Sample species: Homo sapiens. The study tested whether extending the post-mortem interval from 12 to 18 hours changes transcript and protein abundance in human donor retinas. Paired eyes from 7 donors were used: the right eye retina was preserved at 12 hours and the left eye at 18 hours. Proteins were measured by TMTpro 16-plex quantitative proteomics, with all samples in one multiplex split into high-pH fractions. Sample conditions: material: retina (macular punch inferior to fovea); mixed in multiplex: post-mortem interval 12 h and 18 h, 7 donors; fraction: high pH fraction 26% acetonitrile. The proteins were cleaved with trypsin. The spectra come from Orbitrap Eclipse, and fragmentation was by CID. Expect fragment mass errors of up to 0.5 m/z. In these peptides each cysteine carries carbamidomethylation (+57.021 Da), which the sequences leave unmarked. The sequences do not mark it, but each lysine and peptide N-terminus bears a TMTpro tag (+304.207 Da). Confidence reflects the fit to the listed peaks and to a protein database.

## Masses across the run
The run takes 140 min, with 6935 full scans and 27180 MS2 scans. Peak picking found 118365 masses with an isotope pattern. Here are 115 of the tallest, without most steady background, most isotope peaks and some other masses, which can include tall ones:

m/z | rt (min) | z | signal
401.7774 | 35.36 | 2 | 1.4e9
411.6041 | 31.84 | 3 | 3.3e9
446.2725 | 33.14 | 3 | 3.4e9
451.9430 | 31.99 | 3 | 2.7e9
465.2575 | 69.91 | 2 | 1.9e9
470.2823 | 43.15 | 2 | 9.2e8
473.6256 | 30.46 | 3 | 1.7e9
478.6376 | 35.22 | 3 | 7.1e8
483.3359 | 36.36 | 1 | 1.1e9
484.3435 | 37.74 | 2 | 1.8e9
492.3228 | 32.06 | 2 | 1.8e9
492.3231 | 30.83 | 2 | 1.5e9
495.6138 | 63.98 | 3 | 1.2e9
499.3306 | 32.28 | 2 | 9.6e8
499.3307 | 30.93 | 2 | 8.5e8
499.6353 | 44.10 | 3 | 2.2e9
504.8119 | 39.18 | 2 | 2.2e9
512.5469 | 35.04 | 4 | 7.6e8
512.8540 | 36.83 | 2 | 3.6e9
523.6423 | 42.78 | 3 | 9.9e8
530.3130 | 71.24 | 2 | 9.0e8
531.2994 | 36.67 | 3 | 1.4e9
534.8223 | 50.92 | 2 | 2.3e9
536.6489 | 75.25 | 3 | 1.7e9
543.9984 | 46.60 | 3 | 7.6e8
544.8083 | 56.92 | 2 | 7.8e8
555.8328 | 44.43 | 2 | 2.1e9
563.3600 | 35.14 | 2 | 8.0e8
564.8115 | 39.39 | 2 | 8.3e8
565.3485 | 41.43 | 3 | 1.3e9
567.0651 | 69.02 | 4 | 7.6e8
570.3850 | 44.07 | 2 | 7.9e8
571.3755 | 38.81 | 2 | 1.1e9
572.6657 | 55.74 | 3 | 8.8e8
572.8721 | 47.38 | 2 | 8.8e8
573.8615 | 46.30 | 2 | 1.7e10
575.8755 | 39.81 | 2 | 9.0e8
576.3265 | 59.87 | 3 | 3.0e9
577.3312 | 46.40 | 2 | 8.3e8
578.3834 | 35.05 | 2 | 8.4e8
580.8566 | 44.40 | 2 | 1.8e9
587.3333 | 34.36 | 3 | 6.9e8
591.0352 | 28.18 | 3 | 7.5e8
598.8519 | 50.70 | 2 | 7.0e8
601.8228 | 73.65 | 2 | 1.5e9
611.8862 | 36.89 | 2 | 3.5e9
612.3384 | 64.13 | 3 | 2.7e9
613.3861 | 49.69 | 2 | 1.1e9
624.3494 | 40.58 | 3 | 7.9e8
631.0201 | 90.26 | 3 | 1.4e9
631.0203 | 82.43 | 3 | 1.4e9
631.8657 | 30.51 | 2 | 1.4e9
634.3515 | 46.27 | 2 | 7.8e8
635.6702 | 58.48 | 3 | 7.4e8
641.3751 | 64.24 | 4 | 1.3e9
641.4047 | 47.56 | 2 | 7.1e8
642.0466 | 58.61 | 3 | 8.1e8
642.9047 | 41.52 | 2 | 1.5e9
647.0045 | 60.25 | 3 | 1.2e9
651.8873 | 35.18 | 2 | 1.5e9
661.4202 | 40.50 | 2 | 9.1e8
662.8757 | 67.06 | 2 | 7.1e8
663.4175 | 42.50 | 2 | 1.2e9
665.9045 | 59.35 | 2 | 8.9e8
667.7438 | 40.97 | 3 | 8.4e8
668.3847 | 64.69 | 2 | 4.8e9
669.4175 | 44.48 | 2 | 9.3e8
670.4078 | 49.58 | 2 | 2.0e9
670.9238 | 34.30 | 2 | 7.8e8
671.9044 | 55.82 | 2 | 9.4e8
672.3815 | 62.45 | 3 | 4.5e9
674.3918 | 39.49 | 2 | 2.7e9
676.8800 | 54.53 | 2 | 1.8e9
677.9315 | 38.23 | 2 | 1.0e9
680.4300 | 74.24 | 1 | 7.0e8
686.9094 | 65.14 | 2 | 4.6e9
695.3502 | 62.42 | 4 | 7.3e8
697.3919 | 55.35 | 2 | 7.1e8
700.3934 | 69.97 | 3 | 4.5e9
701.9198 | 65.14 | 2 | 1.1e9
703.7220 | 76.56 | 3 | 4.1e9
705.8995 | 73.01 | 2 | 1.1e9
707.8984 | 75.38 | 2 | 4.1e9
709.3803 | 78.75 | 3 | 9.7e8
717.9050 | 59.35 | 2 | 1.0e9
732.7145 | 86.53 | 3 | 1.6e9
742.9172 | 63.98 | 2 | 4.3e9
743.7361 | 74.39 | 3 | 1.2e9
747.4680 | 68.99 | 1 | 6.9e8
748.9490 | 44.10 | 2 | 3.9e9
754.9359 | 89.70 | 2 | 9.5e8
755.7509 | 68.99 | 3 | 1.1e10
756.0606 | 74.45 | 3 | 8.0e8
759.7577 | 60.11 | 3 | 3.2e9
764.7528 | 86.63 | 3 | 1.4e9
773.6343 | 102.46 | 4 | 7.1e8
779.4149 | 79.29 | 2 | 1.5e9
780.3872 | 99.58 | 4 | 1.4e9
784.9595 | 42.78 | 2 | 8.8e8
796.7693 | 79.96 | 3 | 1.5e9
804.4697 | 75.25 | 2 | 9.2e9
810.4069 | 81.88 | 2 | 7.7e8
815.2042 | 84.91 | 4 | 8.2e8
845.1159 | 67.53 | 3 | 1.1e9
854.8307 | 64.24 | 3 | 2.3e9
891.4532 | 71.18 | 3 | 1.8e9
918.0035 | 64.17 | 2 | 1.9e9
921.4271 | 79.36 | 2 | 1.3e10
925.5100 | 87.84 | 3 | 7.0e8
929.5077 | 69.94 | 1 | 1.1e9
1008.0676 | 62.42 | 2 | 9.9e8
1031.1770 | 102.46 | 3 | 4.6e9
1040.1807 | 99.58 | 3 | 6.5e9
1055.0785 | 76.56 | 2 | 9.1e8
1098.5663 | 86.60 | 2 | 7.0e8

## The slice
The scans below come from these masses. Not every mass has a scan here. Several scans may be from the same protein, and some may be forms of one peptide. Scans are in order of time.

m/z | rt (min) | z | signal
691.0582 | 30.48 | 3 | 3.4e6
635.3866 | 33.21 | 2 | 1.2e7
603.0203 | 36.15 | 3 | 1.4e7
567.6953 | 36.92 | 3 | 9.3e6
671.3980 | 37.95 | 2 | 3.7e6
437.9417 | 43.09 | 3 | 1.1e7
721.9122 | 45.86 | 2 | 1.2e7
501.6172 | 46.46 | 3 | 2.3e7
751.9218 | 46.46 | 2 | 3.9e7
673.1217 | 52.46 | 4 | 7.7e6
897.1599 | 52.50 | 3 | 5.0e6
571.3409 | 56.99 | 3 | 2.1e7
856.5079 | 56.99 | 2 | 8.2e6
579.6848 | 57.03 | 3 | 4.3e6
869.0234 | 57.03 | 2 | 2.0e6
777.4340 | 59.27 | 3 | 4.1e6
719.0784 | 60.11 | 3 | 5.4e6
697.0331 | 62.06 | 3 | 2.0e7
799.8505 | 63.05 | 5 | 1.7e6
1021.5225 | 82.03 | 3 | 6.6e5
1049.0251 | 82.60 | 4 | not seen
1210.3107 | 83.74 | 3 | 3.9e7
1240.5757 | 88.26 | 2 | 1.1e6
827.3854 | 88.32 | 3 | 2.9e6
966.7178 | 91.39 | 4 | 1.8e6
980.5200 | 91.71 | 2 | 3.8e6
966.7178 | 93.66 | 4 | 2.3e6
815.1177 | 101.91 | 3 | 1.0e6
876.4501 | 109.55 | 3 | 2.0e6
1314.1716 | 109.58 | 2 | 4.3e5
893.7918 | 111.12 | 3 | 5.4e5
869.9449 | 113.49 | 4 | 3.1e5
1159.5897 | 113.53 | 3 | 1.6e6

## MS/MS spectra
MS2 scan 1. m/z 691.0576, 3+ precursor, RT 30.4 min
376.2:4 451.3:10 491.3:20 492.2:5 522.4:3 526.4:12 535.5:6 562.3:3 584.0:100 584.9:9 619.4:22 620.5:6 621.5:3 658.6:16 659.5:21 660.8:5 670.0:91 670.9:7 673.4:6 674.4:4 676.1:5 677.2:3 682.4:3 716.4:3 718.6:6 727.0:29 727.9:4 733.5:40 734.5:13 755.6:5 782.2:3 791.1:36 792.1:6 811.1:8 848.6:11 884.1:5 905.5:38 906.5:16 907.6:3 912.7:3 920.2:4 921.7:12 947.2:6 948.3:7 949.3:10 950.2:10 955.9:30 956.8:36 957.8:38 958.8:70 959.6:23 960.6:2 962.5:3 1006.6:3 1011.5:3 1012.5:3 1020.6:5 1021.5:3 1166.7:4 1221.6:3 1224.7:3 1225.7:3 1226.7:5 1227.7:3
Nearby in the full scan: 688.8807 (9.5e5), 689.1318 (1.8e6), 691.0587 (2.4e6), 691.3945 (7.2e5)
Possible identities:
#1 ADAGKDGN[Deamidated]NPAK, probability 85%
#2 ADAGKDGNN[Deamidated]PAK, probability 10%
Localization is not certain.
From: High mobility group nucleosome-binding domain-containing protein 4 (HMGN4, O00479)
Labelled peaks for the leading candidate: 584.0 b6²⁺ | 670.0 b8²⁺ | 733.5 y4 | 905.5 y6 | 791.1 y10²⁺ | 727.0 y8²⁺ or b9²⁺ | 619.4 y3 | 491.3 b2 | 906.5 y6 iso1 | 734.5 y4 iso1 | 526.4 b5²⁺ | 848.6 y11²⁺ or y5 | 451.3 y1 | 811.1 b11²⁺ | 620.5 y3 iso1 | 1020.6 y7 | 755.6 y9²⁺ | 492.2 b2 iso1 | 1166.7 b6 | 376.2 b1 | 1021.5 y7 iso1 | 522.4 y2 | 562.3 b3 | 716.4 y4-NH3

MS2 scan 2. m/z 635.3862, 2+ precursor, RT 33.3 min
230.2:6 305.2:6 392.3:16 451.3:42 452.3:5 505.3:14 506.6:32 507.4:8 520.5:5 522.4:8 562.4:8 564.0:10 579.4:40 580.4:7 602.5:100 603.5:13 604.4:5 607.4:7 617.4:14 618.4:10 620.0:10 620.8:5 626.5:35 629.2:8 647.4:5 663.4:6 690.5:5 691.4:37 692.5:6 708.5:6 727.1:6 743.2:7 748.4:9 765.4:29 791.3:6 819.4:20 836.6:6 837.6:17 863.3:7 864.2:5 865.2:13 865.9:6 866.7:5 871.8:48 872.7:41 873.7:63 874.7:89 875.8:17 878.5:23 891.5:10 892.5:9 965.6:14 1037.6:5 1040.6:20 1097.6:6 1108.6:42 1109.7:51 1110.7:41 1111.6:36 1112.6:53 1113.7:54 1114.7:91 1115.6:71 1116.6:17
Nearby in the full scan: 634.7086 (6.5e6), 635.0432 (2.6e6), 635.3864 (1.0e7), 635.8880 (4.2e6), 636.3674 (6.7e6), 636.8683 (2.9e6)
Possible identities:
#1 SLGEGAK, probability 99%
From: Rootletin (CROCC, Q5TZA2)
Labelled peaks: 451.3 y1 | 579.4 y3 | 691.4 b4 | 626.5 p-H2O²⁺ | 765.4 y5 | 878.5 y6 | 819.4 b6 | 392.3 b1 | 505.3 b2 | 748.4 b5 | 522.4 y2 | 580.4 y3 iso1 | 663.4 a4 | 708.5 y4 | 692.5 b4 iso1 | 690.5 y4-H2O | 452.3 y1 iso1

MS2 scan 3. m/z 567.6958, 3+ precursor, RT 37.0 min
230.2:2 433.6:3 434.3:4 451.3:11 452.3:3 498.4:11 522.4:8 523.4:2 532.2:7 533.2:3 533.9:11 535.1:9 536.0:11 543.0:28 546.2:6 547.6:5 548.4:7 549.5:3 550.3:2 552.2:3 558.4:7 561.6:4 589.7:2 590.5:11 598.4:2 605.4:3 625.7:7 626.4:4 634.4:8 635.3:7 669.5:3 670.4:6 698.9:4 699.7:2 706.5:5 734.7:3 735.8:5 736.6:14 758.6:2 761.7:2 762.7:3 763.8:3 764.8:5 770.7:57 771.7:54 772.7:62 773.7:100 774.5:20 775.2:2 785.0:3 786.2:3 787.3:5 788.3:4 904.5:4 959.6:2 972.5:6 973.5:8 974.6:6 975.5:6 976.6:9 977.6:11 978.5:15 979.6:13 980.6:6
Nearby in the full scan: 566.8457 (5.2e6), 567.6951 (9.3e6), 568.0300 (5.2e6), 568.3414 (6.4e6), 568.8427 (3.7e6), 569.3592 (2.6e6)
Possible identities:
#1 EKEALAK, probability 90%
From: Rootletin (CROCC, Q5TZA2)
Labelled peaks: 978.5 b3-NH3 | 977.6 b3-H2O | 451.3 y1 | 590.5 b5²⁺ | 533.9 b4²⁺ | 498.4 b3²⁺ | 634.4 y6²⁺ | 522.4 y2 | 706.5 y4 | 452.3 y1 iso1 | 523.4 y2 iso1

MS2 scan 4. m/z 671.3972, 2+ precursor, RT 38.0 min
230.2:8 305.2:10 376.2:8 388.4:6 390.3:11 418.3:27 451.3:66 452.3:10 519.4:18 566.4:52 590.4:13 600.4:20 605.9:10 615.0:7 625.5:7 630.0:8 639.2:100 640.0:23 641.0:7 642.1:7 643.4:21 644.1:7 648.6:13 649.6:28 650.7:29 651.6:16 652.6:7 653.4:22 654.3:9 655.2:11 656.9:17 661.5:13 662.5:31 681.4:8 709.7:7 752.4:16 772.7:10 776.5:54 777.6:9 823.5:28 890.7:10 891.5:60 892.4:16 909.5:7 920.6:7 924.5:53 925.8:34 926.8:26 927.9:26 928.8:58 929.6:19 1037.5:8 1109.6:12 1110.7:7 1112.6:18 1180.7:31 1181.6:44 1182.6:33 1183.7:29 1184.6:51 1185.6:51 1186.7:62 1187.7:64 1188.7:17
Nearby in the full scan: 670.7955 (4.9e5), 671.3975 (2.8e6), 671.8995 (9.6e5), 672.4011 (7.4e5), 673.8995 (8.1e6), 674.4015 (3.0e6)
Possible identities:
#1 LTAADDK, probability 99%
From: GTPase-activating protein and VPS9 domain-containing protein 1 (GAPVD1, Q14C86)
Labelled peaks: 451.3 y1 | 891.5 b6 | 776.5 b5 | 924.5 y6 | 566.4 y2 | 662.5 p-H2O²⁺ | 823.5 y5 | 418.3 b1 | 643.4 b4-H2O | 519.4 b2 | 892.4 b6 iso1 | 752.4 y4 | 661.5 b4 | 590.4 b3 | 390.3 a1 | 452.3 y1 iso1 | 777.6 b5 iso1 | 681.4 y3

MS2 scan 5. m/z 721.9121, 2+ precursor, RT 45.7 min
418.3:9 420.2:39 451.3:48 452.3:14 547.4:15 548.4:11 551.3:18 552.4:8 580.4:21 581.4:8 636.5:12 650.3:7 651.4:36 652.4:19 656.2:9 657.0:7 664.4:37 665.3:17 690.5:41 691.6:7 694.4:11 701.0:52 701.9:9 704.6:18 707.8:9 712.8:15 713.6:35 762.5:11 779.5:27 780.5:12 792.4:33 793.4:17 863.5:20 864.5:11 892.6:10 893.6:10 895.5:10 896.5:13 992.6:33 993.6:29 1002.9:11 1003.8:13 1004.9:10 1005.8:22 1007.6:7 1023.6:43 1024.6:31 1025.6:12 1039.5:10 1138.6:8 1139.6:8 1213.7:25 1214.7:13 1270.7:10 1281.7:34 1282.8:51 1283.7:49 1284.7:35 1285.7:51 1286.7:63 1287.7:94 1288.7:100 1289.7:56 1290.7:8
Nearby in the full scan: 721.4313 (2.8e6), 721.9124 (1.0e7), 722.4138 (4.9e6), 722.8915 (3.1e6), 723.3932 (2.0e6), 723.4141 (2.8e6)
Possible identities:
#1 DMLQAEK, probability 99%
From: Rootletin (CROCC, Q5TZA2) (or a close relative)
Labelled peaks: 451.3 y1 | 1023.6 y6 | 420.2 b1 | 664.4 b3 | 651.4 y3 | 792.4 b4 | 992.6 b6 | 1024.6 y6 iso1 | 779.5 y4 | 580.4 y2 | 863.5 b5 | 652.4 y3 iso1 | 551.3 b2 | 793.4 b4 iso1 | 665.3 b3 iso1 | 712.8 p-H2O²⁺ | 452.3 y1 iso1 | 780.5 y4 iso1 | 864.5 b5 iso1 | 762.5 y4-NH3 | 892.6 y5 | 581.4 y2 iso1 | 552.4 b2 iso1

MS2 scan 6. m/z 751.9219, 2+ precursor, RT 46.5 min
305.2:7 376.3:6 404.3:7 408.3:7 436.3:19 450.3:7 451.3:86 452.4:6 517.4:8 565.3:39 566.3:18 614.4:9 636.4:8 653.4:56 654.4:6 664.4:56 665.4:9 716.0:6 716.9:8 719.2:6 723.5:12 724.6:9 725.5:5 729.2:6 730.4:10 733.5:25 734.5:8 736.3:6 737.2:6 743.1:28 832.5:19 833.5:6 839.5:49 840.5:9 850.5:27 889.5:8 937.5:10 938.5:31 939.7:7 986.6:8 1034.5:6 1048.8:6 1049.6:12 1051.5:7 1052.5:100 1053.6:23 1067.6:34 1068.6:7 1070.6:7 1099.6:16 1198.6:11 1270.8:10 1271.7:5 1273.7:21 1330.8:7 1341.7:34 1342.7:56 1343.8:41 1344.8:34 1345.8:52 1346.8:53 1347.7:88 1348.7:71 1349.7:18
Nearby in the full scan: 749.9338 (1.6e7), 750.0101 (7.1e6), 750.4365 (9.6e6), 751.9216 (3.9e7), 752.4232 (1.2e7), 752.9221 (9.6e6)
Possible identities:
#1 MEVSVSDK, probability 99%
From: N-acylneuraminate cytidylyltransferase (CMAS, Q8NFW8)
Labelled peaks: 1052.5 b7 | 451.3 y1 | 653.4 y3 | 664.4 b3 | 839.5 y5 | 565.3 b2 | 1067.6 y7 | 938.5 y6 | 743.1 p-H2O²⁺ | 850.5 b5 | 733.5 b4-H2O | 1053.6 b7 iso1 | 436.3 b1 | 832.5 b5-H2O | 566.3 y2 | 723.5 a4 | 1049.6 y7-H2O | 937.5 b6 | 840.5 y5 iso1 | 665.4 b3 iso1 | 734.5 b4-H2O iso1 | 408.3 a1 | 1068.6 y7 iso1 | 939.7 y6 iso1 | 452.4 y1 iso1 | 654.4 y3 iso1 | 833.5 b5-H2O iso1 | 1034.5 b7-H2O

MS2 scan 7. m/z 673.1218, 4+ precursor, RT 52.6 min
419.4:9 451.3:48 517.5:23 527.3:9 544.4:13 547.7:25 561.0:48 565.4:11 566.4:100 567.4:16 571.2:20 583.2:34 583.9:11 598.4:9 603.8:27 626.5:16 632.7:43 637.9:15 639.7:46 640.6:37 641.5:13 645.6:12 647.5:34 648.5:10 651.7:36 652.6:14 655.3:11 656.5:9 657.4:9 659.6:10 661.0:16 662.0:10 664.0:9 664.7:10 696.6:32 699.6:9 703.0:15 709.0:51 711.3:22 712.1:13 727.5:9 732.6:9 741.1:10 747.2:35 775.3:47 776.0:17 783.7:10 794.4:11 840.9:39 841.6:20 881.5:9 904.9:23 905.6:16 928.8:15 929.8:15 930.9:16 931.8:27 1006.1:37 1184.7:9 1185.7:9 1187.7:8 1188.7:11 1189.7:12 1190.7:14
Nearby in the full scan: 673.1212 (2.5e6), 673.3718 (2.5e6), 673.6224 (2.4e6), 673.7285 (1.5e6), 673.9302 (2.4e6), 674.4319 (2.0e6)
Possible identities:
#1 EKDLAQQQMQSDLDK, probability 99%
From: Rootletin (CROCC, Q5TZA2)
Labelled peaks: 566.4 y2 | 451.3 y1 | 775.3 b8²⁺ | 840.9 b9²⁺ | 1006.1 b12²⁺ | 647.5 b6²⁺ | 904.9 b10²⁺ | 711.3 b7²⁺ | 571.2 y7²⁺ | 567.4 y2 iso1 | 794.4 y4 | 881.5 y5

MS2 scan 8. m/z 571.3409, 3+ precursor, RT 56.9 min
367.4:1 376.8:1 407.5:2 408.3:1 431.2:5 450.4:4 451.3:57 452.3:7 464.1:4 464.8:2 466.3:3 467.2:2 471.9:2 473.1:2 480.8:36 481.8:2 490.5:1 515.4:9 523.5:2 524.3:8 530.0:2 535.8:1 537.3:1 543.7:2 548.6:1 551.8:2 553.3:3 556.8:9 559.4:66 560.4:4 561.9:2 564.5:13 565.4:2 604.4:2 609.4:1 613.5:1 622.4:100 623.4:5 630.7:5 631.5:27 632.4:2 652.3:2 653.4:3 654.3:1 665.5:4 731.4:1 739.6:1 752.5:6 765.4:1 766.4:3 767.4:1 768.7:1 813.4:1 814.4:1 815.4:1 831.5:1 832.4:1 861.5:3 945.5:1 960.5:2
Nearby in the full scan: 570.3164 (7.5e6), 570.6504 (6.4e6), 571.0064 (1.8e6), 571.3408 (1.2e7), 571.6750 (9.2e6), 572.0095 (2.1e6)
Possible identities:
#1 GLEEQVSTLK, probability 99%
From: Rootletin (CROCC, Q5TZA2)
Labelled peaks: 622.4 b9-H2O²⁺ | 451.3 y1 | 480.8 b6²⁺ | 631.5 b9²⁺ | 564.5 y2 | 515.4 b7-H2O²⁺ | 524.3 b7²⁺ | 452.3 y1 iso1 | 752.5 y4 | 431.2 b5²⁺ | 665.5 y3 | 861.5 b5 | 565.4 y2 iso1 | 960.5 b6

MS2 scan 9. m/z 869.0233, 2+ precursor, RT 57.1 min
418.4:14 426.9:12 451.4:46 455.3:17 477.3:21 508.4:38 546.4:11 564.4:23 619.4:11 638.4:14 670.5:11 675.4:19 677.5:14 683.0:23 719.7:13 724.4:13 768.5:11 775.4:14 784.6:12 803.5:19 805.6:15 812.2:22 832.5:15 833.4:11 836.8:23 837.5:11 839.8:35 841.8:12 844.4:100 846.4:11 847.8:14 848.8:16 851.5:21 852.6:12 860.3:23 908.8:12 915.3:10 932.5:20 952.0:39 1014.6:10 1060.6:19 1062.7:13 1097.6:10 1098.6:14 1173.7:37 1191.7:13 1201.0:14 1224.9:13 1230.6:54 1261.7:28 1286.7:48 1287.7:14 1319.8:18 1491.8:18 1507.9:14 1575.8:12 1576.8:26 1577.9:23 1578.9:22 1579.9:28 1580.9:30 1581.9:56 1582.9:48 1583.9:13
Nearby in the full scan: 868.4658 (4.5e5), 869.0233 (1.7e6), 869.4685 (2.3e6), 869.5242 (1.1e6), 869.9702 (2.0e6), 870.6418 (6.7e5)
Possible identities:
#1 LQEQEQLLK, probability 99%
From: Guanylate-binding protein 1 (GBP1, P32455)
Labelled peaks: 1286.7 b8 | 451.4 y1 | 1173.7 b7 | 860.3 p-H2O²⁺ | 564.4 y2 | 932.5 b5 | 803.5 b4 | 1060.6 b6 | 675.4 b3 | 1319.8 y8 | 805.6 y4 | 677.5 y3 | 418.4 b1 | 1287.7 b8 iso1 | 1191.7 y7 | 1062.7 y6 | 546.4 b2

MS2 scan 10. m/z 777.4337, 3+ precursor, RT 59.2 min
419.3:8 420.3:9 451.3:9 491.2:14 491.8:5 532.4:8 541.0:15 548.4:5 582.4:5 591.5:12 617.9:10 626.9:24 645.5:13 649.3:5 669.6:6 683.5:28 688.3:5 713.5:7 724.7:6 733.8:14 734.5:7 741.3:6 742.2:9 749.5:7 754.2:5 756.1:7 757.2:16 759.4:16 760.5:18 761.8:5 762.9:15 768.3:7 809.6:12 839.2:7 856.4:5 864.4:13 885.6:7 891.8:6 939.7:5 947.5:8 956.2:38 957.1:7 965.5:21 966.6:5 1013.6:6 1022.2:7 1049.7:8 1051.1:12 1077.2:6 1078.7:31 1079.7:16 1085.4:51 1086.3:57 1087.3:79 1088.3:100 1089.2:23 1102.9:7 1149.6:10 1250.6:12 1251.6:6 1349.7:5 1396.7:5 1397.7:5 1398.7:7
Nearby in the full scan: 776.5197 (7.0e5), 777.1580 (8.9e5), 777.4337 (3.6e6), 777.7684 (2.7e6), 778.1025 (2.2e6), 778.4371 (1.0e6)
Possible identities:
#1 DKEVTALTSQTEMLR, probability 99%
From: CAP-Gly domain-containing linker protein 2 (CLIP2, Q9UDT6)
Labelled peaks: 956.2 y14²⁺ | 1078.7 b14²⁺ or y9 | 683.5 b7²⁺ | 626.9 b6²⁺ | 965.5 y8 | 759.4 y6-H2O | 541.0 b4²⁺ | 491.2 b3²⁺ | 733.8 b8²⁺ | 864.4 y7 | 1250.6 y11 | 591.5 b5²⁺ | 1149.6 y10 | 420.3 b1 | 419.3 y3 | 1022.2 b13²⁺ | 1251.6 y11 iso1 | 966.6 y8 iso1 | 548.4 y4 | 649.3 y5 | 1349.7 y12

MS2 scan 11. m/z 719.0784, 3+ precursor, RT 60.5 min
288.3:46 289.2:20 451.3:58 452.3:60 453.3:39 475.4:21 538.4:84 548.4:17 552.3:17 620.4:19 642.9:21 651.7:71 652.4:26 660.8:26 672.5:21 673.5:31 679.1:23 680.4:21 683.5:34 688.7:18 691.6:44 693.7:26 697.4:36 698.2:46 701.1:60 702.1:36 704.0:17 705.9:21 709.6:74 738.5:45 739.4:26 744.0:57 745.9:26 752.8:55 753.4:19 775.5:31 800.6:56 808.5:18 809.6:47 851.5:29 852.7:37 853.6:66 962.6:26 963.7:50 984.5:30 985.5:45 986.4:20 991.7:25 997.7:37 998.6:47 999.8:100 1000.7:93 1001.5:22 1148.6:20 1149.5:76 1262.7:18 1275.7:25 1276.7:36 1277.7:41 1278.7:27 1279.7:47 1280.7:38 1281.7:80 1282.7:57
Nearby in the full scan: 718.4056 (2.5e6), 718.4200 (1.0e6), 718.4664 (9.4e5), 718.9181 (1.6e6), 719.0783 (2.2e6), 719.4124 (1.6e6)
Possible identities:
#1 LRAEEASLQDSLSK, probability 99%
From: Rootletin (CROCC, Q5TZA2) (or a close relative)
Labelled peaks: 538.4 y2 | 709.6 b10²⁺ | 853.6 y5 | 452.3 b5²⁺ | 451.3 y1 | 752.8 b11²⁺ | 809.6 b12²⁺ | 738.5 y4 | 691.6 y10²⁺ | 739.4 y4 iso1 | 642.9 b9-H2O²⁺

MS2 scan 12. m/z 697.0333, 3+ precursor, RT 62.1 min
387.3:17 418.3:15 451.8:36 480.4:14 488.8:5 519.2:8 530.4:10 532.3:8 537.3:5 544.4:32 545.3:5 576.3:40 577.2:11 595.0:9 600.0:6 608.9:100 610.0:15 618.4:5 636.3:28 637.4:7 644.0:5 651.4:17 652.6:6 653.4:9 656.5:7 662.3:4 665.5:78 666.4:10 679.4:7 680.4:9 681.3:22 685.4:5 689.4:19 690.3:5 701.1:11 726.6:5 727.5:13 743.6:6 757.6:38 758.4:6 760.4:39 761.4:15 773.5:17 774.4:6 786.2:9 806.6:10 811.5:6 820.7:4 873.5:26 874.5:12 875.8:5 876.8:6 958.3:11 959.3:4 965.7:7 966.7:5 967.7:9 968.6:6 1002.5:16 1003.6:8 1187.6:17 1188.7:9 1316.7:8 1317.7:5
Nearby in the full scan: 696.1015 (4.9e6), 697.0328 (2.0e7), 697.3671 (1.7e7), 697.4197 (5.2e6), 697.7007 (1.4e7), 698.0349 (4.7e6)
Possible identities:
#1 MTVHEGQELALGCLAR, probability 99%
From: Immunoglobulin superfamily member 8 (IGSF8, Q969P0)
Labelled peaks: 608.9 b8²⁺ | 665.5 b9²⁺ | 576.3 y5 | 760.4 y7 | 757.6 b11²⁺ | 451.8 b5²⁺ | 544.4 b7²⁺ | 636.3 b3 | 873.5 y8 | 689.4 y6 | 1187.6 y11 | 387.3 b4²⁺ | 773.5 b4 | 1002.5 y9 | 761.4 y7 iso1 | 480.4 b6²⁺ | 727.5 y13²⁺ | 874.5 y8 iso1 | 577.2 y5 iso1 | 701.1 b10²⁺ | 958.3 b15²⁺ | 1188.7 y11 iso1 | 786.2 b12²⁺ | 1003.6 y9 iso1 | 519.2 y4 | 1316.7 y12 | 637.4 b3 iso1 | 774.4 b4 iso1 | 1317.7 y12 iso1 | 618.4 b3-H2O | 537.3 b2 | 690.3 y6 iso1

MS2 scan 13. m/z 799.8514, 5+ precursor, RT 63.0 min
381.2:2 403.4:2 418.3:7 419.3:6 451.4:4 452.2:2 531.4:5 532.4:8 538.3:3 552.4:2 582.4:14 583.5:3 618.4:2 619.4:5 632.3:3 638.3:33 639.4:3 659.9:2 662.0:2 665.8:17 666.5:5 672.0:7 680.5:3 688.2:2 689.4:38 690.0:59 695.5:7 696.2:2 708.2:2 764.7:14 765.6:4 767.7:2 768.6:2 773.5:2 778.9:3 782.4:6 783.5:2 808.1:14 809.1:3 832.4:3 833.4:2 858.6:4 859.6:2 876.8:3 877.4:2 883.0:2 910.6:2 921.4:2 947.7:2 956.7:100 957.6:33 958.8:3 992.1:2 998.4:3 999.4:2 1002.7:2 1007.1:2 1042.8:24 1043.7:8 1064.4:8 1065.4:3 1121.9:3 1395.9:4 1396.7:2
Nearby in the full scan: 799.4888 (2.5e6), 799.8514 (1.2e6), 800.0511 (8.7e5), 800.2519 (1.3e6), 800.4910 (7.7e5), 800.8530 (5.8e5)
Possible identities:
#1 SKPELPPGLSPEATAPVTPSRPEGGEPGLSK, probability 90%
From: Partner of Y14 and mago (PYM1, Q9BRP8)
Labelled peaks: 956.7 y16²⁺ or b13²⁺ | 638.3 y16³⁺ | 1042.8 b15²⁺ or y18²⁺ | 764.7 b9²⁺ | 582.4 b5²⁺ | 808.1 b10²⁺ or y13²⁺ | 1064.4 b26³⁺ | 451.4 y1 | 858.6 y14²⁺ | 538.3 y2 | 992.1 y17²⁺ | 403.4 y5²⁺

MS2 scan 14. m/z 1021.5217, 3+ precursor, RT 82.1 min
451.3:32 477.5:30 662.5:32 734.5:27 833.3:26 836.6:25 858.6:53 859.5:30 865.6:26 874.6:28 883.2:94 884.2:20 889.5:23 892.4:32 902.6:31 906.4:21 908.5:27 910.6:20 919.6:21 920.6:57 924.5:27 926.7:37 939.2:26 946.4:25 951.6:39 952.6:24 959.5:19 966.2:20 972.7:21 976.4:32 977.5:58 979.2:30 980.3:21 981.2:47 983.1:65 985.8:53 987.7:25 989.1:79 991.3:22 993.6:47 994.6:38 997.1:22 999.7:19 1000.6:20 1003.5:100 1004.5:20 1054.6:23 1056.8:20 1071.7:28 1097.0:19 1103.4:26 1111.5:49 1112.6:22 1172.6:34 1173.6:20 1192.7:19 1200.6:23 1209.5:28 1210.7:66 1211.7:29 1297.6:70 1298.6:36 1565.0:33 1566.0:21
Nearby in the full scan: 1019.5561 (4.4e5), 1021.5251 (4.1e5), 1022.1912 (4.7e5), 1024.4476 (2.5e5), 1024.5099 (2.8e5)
Possible identities:
#1 SMSEIVCVSPPSSN[Deamidated]GLGPVPVSVSVDR with an M+1 precursor, probability 80%
From: Plexin-A2 (PLXNA2, O75051), if the peptide is right
Labelled peaks: 883.2 y18²⁺ | 1297.6 b9 | 1210.7 b8 | 858.6 y8 | 1111.5 b7 | 951.6 b6 | 926.7 y19²⁺ | 1298.6 b9 iso1 | 976.4 y20²⁺ or b16²⁺ | 662.5 y6 | 859.5 y8 iso1 | 1211.7 b8 iso1 | 952.6 b6 iso1 | 1054.6 y10 | 1200.6 b21²⁺ | 1112.6 b7 iso1 | 919.6 b15²⁺ | 910.6 b15-H2O²⁺ | 1192.7 b8-H2O

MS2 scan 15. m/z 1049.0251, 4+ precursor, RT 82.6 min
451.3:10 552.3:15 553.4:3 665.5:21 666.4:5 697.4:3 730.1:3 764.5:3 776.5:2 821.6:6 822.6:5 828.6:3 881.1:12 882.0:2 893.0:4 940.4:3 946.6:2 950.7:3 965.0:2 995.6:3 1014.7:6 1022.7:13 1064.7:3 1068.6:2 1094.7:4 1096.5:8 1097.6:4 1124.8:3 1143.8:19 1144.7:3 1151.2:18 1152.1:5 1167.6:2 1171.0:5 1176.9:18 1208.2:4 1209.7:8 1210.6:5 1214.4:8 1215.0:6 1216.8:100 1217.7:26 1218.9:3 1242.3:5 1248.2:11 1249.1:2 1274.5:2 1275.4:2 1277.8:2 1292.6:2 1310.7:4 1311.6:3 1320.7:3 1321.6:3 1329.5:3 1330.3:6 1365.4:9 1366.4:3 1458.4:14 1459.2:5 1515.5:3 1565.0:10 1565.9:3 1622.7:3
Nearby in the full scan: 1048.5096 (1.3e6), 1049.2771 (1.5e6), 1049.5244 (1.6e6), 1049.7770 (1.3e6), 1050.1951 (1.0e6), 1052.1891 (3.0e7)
Possible identities:
#1 SAGDGTDWEKEDQCLMPEAWNVDQGVITK with an M+1 precursor, probability 98%
From: Striatin (STRN, O43815)
Labelled peaks: 1216.8 b16²⁺ | 665.5 y3 | 1151.2 b15²⁺ | 552.3 y2 | 1458.4 b20²⁺ | 881.1 y13²⁺ | 1565.0 b22²⁺ | 451.3 y1 | 1365.4 b19²⁺ | 821.6 y5 | 1014.7 b13²⁺ | 666.4 y3 iso1 | 893.0 b11²⁺ | 764.5 y4 | 1064.7 y7 | 828.6 b10²⁺ | 553.4 y2 iso1 | 946.6 y14²⁺ | 1277.8 y9

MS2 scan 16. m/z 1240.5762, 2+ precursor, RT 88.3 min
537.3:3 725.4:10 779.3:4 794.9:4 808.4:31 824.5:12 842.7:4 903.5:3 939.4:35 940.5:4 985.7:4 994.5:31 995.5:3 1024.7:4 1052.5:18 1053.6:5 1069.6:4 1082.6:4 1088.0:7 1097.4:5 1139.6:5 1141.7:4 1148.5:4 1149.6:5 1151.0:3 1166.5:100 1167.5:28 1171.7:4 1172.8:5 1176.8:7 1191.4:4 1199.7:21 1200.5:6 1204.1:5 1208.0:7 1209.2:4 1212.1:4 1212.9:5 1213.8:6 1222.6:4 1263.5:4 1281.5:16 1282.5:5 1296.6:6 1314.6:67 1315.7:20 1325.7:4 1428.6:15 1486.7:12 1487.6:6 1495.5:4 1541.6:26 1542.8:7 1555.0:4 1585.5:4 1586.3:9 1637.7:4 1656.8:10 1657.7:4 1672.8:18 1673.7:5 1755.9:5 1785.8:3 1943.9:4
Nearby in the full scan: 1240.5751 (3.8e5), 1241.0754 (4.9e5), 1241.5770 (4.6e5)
Possible identities:
#1 TMGMVDIFN[Deamidated]GDADLSGMTGSR, probability 99%
From: Serpin B3 (SERPINB3, P29508)
Labelled peaks: 1166.5 y12 | 1314.6 b9 | 939.4 b6 | 808.4 y8 | 994.5 y10 | 1167.5 y12 iso1 | 1541.6 y15 | 1199.7 b8 | 1315.7 b9 iso1 | 1672.8 b13 | 1052.5 b7 | 1281.5 y13 | 1428.6 y14 | 1486.7 b11 | 824.5 b5 | 1656.8 y16 | 725.4 b4 | 1542.8 y15 iso1 | 1487.6 b11 iso1 | 1296.6 b9-H2O | 1282.5 y13 iso1 | 1755.9 y17 | 1053.6 b7 iso1 | 1673.7 b13 iso1 | 1943.9 y19 | 940.5 b6 iso1 | 1657.7 y16 iso1 | 1148.5 y12-H2O | 1263.5 y13-H2O | 1171.7 a8 | 537.3 b2 | 995.5 y10 iso1 | 1785.8 b14

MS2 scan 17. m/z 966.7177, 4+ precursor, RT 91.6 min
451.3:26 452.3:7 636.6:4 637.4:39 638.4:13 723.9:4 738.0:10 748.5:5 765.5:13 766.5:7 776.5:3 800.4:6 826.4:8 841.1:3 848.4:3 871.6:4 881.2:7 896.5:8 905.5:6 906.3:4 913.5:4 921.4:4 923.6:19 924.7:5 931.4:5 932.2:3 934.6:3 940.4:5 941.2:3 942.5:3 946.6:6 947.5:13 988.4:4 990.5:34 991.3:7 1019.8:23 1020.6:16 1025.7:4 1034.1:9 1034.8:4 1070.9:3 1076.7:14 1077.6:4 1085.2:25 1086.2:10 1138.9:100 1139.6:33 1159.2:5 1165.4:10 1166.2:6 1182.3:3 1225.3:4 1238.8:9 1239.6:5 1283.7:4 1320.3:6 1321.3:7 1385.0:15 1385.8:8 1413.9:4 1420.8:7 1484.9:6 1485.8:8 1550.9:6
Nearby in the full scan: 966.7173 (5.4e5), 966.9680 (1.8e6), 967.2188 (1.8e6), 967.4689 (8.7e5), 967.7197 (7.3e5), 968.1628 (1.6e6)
Possible identities:
#1 VPDITECKEEDIMCM[Oxidation]YEAEMQWK, probability 90%
#2 VPDITECKEEDIM[Oxidation]CMYEAEMQWK, probability 5%
Localization is not certain.
From: NADH dehydrogenase [ubiquinone] 1 beta subcomplex subunit 10 (NDUFB10, O96000)
Labelled peaks for the leading candidate: 637.4 y2 | 451.3 y1 | 1085.2 b13²⁺ | 1019.8 b12²⁺ | 1385.0 b17²⁺ | 638.4 y2 iso1 | 765.5 y3 | 1165.4 b14²⁺ | 1238.8 b15²⁺ | 896.5 y4 | 766.5 y3 iso1 | 452.3 y1 iso1 | 1320.3 b16²⁺ | 1484.9 b19²⁺ | 748.5 y3-NH3 | 1025.7 y5 | 776.5 b8²⁺ | 848.4 y10²⁺ | 841.1 b9²⁺

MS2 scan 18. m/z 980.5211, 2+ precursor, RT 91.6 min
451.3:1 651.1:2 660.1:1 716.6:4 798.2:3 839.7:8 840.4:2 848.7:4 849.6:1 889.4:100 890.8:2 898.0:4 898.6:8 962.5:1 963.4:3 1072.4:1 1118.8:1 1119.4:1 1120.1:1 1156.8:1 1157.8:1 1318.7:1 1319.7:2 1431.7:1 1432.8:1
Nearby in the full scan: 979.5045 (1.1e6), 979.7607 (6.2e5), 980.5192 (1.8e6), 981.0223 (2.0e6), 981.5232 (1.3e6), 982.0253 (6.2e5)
Possible identities:
#1 LNQENTQSVIYTVF, probability 60%
From: GTPase-activating protein and VPS9 domain-containing protein 1 (GAPVD1, Q14C86), if the peptide is right
Labelled peaks: 1318.7 b9 | 1431.7 b10 | 1432.8 b10 iso1

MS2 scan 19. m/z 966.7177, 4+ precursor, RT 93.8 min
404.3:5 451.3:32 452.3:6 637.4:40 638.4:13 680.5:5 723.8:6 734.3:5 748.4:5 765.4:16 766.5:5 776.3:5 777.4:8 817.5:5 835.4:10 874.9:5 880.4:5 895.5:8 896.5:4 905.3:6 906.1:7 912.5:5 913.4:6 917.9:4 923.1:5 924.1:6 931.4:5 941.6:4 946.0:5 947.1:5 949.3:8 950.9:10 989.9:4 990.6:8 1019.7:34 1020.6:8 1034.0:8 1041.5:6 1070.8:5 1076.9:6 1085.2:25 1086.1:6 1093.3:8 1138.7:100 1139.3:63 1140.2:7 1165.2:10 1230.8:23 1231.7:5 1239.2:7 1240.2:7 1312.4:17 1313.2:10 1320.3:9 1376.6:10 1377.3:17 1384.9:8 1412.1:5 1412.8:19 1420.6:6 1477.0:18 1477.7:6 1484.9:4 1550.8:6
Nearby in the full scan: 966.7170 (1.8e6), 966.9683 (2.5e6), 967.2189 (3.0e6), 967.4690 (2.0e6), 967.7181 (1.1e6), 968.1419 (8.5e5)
Same precursor as scan 17, but 2 min later. A modification may sit on another residue here, which would move the fragments between the two sites. Shared peaks include that scan's b12²⁺, b13²⁺, b14²⁺, y1, y2 and y3.
Possible identities:
#1 VPDITECKEEDIMCMYEAEM[Oxidation]QWK, probability 98%
From: NADH dehydrogenase [ubiquinone] 1 beta subcomplex subunit 10 (NDUFB10, O96000)
Labelled peaks: 637.4 y2 | 1019.7 b12²⁺ | 451.3 y1 | 1085.2 b13²⁺ | 1230.8 b15²⁺ | 1477.0 b19²⁺ | 1312.4 b16²⁺ | 765.4 y3 | 638.4 y2 iso1 | 1376.6 b17²⁺ | 1165.2 b14²⁺ | 895.5 y4-NH3 | 452.3 y1 iso1 | 1041.5 y5 | 1412.1 b18²⁺ | 748.4 y3-NH3 | 404.3 b1 | 766.5 y3 iso1 | 912.5 y4 | 941.6 b6-H2O | 896.5 y4-NH3 iso1

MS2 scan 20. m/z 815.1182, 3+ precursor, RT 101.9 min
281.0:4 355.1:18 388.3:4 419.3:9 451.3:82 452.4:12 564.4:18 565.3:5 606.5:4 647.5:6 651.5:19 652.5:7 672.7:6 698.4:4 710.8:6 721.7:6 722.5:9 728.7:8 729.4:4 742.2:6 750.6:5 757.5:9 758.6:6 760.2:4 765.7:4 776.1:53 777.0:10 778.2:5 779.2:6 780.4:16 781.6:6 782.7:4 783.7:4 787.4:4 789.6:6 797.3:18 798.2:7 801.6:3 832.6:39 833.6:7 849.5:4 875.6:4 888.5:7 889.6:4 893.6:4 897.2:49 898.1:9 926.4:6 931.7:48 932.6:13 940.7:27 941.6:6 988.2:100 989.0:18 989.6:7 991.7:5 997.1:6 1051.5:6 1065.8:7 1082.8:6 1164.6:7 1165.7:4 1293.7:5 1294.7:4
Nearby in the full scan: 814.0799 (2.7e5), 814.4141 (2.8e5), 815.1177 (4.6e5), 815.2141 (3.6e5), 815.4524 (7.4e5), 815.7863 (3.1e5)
Possible identities:
#1 NPQIMYLEQELESLK, probability 99%
From: Microtubule-associated tumor suppressor 1 (MTUS1, Q9ULD2)
Labelled peaks: 988.2 b14-H2O²⁺ | 451.3 y1 | 776.1 b10²⁺ | 897.2 b12²⁺ | 931.7 b13-H2O²⁺ | 832.6 b11²⁺ | 940.7 b13²⁺ | 651.5 y3 | 564.4 y2 | 780.4 y4 | 452.4 y1 iso1 | 419.3 b1 | 757.5 b4 | 888.5 b5 | 652.5 y3 iso1 | 1164.6 b7 | 997.1 b14²⁺ | 781.6 y4 iso1 | 1051.5 b6 | 647.5 b8²⁺ | 1293.7 b8 | 565.3 y2 iso1 | 1165.7 b7 iso1 | 893.6 y5 | 729.4 a4 | 875.6 y5-H2O | 1294.7 b8 iso1 | 889.6 b5 iso1

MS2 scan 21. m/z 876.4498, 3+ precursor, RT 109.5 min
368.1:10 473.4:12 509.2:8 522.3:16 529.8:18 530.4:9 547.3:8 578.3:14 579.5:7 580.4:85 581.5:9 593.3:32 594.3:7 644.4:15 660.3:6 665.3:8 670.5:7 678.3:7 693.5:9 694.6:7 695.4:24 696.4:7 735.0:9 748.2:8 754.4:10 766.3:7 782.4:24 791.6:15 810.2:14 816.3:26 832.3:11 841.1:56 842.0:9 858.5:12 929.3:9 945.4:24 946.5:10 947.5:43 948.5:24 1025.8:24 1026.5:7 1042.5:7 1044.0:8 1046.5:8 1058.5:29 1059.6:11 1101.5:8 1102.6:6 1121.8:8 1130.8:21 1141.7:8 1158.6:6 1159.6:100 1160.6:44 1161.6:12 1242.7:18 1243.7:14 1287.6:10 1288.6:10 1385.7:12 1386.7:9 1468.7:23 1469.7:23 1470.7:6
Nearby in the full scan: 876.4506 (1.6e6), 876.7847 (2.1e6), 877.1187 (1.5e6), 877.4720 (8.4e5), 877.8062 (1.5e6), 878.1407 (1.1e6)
Possible identities:
#1 NDTFYLTPEPVVAPNSPIWY, probability 99%
From: Transcriptional regulator QRICH1 (QRICH1, Q2TAL8)
Labelled peaks: 1159.6 b7 | 580.4 b7²⁺ | 841.1 b12²⁺ | 1160.6 b7 iso1 | 947.5 y8 | 1058.5 b6 | 1025.8 b16²⁺ | 782.4 b4 | 945.4 b5 | 948.5 y8 iso1 | 1469.7 y13 iso1 | 1468.7 y13 | 1130.8 b18²⁺ | 529.8 b6²⁺ | 1242.7 y11 | 791.6 b11²⁺ | 1243.7 y11 iso1 | 578.3 y4 | 1385.7 b9 | 858.5 y7-H2O | 473.4 b5²⁺ | 1059.6 b6 iso1 | 368.1 y2 | 754.4 a4 | 946.5 b5 iso1 | 1386.7 b9 iso1 | 693.5 b9²⁺ | 665.3 y5 | 1046.5 y9 | 579.5 y4 iso1

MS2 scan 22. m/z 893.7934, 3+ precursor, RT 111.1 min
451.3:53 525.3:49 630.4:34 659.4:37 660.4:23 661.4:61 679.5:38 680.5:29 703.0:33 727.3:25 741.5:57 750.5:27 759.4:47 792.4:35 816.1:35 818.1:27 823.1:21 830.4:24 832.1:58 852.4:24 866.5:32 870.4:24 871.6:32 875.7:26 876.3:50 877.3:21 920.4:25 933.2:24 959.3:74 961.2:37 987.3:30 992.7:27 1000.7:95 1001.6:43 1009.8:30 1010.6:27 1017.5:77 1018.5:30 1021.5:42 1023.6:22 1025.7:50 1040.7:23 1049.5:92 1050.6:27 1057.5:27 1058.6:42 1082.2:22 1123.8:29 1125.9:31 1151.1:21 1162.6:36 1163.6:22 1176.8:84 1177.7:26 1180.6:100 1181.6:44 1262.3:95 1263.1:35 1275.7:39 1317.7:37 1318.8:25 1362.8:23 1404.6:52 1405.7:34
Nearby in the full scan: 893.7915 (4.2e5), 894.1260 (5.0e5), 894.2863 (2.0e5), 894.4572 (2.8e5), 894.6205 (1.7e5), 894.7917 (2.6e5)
Possible identities:
#1 LQDMQEIISHYEEELTQLR, probability 99%
From: Keratin, type I cytoskeletal 23 (KRT23, Q9C075) (or a close relative), a common contaminant
Labelled peaks: 1180.6 y9 | 1049.5 b6 | 1017.5 y8 | 661.4 b3 | 832.1 b11²⁺ | 1404.6 y11 | 1025.7 b14²⁺ | 759.4 y6 | 1181.6 y9 iso1 | 1275.7 b8 | 961.2 b13²⁺ | 659.4 y10²⁺ | 1317.7 y10 | 1162.6 b7 | 816.1 y13²⁺ | 792.4 b4 | 1405.7 y11 iso1 | 630.4 y5 | 703.0 y11²⁺ | 1009.8 y16²⁺ | 1018.5 y8 iso1 | 750.5 b10²⁺ or y12-H2O²⁺ | 1050.6 b6 iso1 | 1318.8 y10 iso1 | 920.4 b5 | 870.4 y7-H2O | 1362.8 b9 | 1082.2 b15²⁺ | 1163.6 b7 iso1 | 823.1 b11-H2O²⁺

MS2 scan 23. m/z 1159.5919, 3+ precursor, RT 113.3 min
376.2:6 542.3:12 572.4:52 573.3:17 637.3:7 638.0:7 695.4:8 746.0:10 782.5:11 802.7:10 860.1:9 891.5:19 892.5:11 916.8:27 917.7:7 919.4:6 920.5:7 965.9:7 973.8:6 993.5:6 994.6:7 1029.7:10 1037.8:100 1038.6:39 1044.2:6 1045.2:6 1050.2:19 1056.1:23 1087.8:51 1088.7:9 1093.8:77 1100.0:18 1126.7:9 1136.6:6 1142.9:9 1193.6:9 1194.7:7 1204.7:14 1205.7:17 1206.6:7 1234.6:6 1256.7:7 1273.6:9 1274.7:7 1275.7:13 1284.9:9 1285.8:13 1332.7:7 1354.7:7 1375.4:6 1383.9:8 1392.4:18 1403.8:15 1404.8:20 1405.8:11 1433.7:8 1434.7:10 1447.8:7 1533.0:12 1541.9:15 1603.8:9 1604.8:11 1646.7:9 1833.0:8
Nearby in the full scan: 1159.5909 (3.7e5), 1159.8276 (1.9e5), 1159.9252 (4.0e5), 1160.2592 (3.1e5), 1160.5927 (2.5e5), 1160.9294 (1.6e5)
Possible identities:
#1 APVPIDDNFCGLDINQPLGGSTPVEGLTLY, probability 90%
From: Plexin-A2 (PLXNA2, O75051)
Labelled peaks: 1037.8 b16²⁺ | 1093.8 y21-H2O²⁺ | 572.4 b3 | 916.8 b14²⁺ | 891.5 y8 | 573.3 b3 iso1 | 1403.8 y14 | 1604.8 b12 iso1 | 782.5 b5 | 892.5 y8 iso1 | 746.0 b11²⁺ | 802.7 b12²⁺ | 1273.6 b9 | 1193.6 y12 | 1603.8 b12 | 1142.9 b18²⁺ | 860.1 b13²⁺ | 1284.9 b22-H2O²⁺ | 1126.7 b8 | 695.4 y6 | 1433.7 b10 | 1194.7 y12 iso1 | 1274.7 b9 iso1 | 994.6 b7-H2O | 1256.7 b9-NH3 | 973.8 b15²⁺ | 376.2 b1 | 1136.6 y11

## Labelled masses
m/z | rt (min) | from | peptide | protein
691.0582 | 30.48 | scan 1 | ADAGKDGN[Deamidated]NPAK (site uncertain) | HMGN4
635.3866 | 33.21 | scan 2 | SLGEGAK | CROCC
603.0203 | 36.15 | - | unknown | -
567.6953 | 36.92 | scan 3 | EKEALAK | CROCC
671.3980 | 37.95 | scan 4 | LTAADDK | GAPVD1
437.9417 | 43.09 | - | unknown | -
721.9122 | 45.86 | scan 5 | DMLQAEK | CROCC (or a close relative)
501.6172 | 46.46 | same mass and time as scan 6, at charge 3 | MEVSVSDK | CMAS
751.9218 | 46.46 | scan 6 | MEVSVSDK | CMAS
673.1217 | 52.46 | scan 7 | EKDLAQQQMQSDLDK | CROCC
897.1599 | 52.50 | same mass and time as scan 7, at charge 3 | EKDLAQQQMQSDLDK | CROCC
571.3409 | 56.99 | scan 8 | GLEEQVSTLK | CROCC
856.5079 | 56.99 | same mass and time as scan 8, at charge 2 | GLEEQVSTLK | CROCC
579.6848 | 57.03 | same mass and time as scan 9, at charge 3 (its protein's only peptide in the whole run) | LQEQEQLLK | GBP1 (rests on one peptide)
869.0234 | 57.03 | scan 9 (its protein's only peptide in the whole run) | LQEQEQLLK | GBP1 (rests on one peptide)
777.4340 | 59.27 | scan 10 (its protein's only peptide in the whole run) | DKEVTALTSQTEMLR | CLIP2 (rests on one peptide)
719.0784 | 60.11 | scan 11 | LRAEEASLQDSLSK | CROCC (or a close relative)
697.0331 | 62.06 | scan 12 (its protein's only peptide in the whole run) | MTVHEGQELALGCLAR | IGSF8 (rests on one peptide)
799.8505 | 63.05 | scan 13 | SKPELPPGLSPEATAPVTPSRPEGGEPGLSK | PYM1
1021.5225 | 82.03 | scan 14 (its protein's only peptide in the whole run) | SMSEIVCVSPPSSN[Deamidated]GLGPVPVSVSVDR with an M+1 precursor (uncertain) | PLXNA2, if the peptide is right (rests on one peptide)
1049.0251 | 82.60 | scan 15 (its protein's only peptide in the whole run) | SAGDGTDWEKEDQCLMPEAWNVDQGVITK with an M+1 precursor | STRN (rests on one peptide)
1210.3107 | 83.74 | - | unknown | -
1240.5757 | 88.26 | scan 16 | TMGMVDIFN[Deamidated]GDADLSGMTGSR | SERPINB3
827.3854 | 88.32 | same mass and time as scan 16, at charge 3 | TMGMVDIFN[Deamidated]GDADLSGMTGSR | SERPINB3
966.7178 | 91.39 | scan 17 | VPDITECKEEDIMCM[Oxidation]YEAEMQWK (site uncertain) | NDUFB10
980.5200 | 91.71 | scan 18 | LNQENTQSVIYTVF (uncertain) | GAPVD1, if the peptide is right
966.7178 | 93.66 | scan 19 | VPDITECKEEDIMCMYEAEM[Oxidation]QWK | NDUFB10
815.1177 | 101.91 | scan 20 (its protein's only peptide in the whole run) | NPQIMYLEQELESLK | MTUS1 (rests on one peptide)
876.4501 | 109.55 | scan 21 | NDTFYLTPEPVVAPNSPIWY | QRICH1
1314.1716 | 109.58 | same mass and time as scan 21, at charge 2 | NDTFYLTPEPVVAPNSPIWY | QRICH1
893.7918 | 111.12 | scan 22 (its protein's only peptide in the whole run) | LQDMQEIISHYEEELTQLR | KRT23 (or a close relative), a contaminant (rests on one peptide)
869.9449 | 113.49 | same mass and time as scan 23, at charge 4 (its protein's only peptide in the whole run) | APVPIDDNFCGLDINQPLGGSTPVEGLTLY | PLXNA2 (rests on one peptide)
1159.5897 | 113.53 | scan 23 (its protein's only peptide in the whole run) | APVPIDDNFCGLDINQPLGGSTPVEGLTLY | PLXNA2 (rests on one peptide)

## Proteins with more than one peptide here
- Scans 2, 3, 5, 7, 8 and 11: 6 peptides of Rootletin (CROCC, Q5TZA2). These scans cover residues 378-392, 697-703, 727-740, 870-876, 1204-1210 and 1985-1994 of its 2017 residues. 2 of the peptides could also come from a close relative.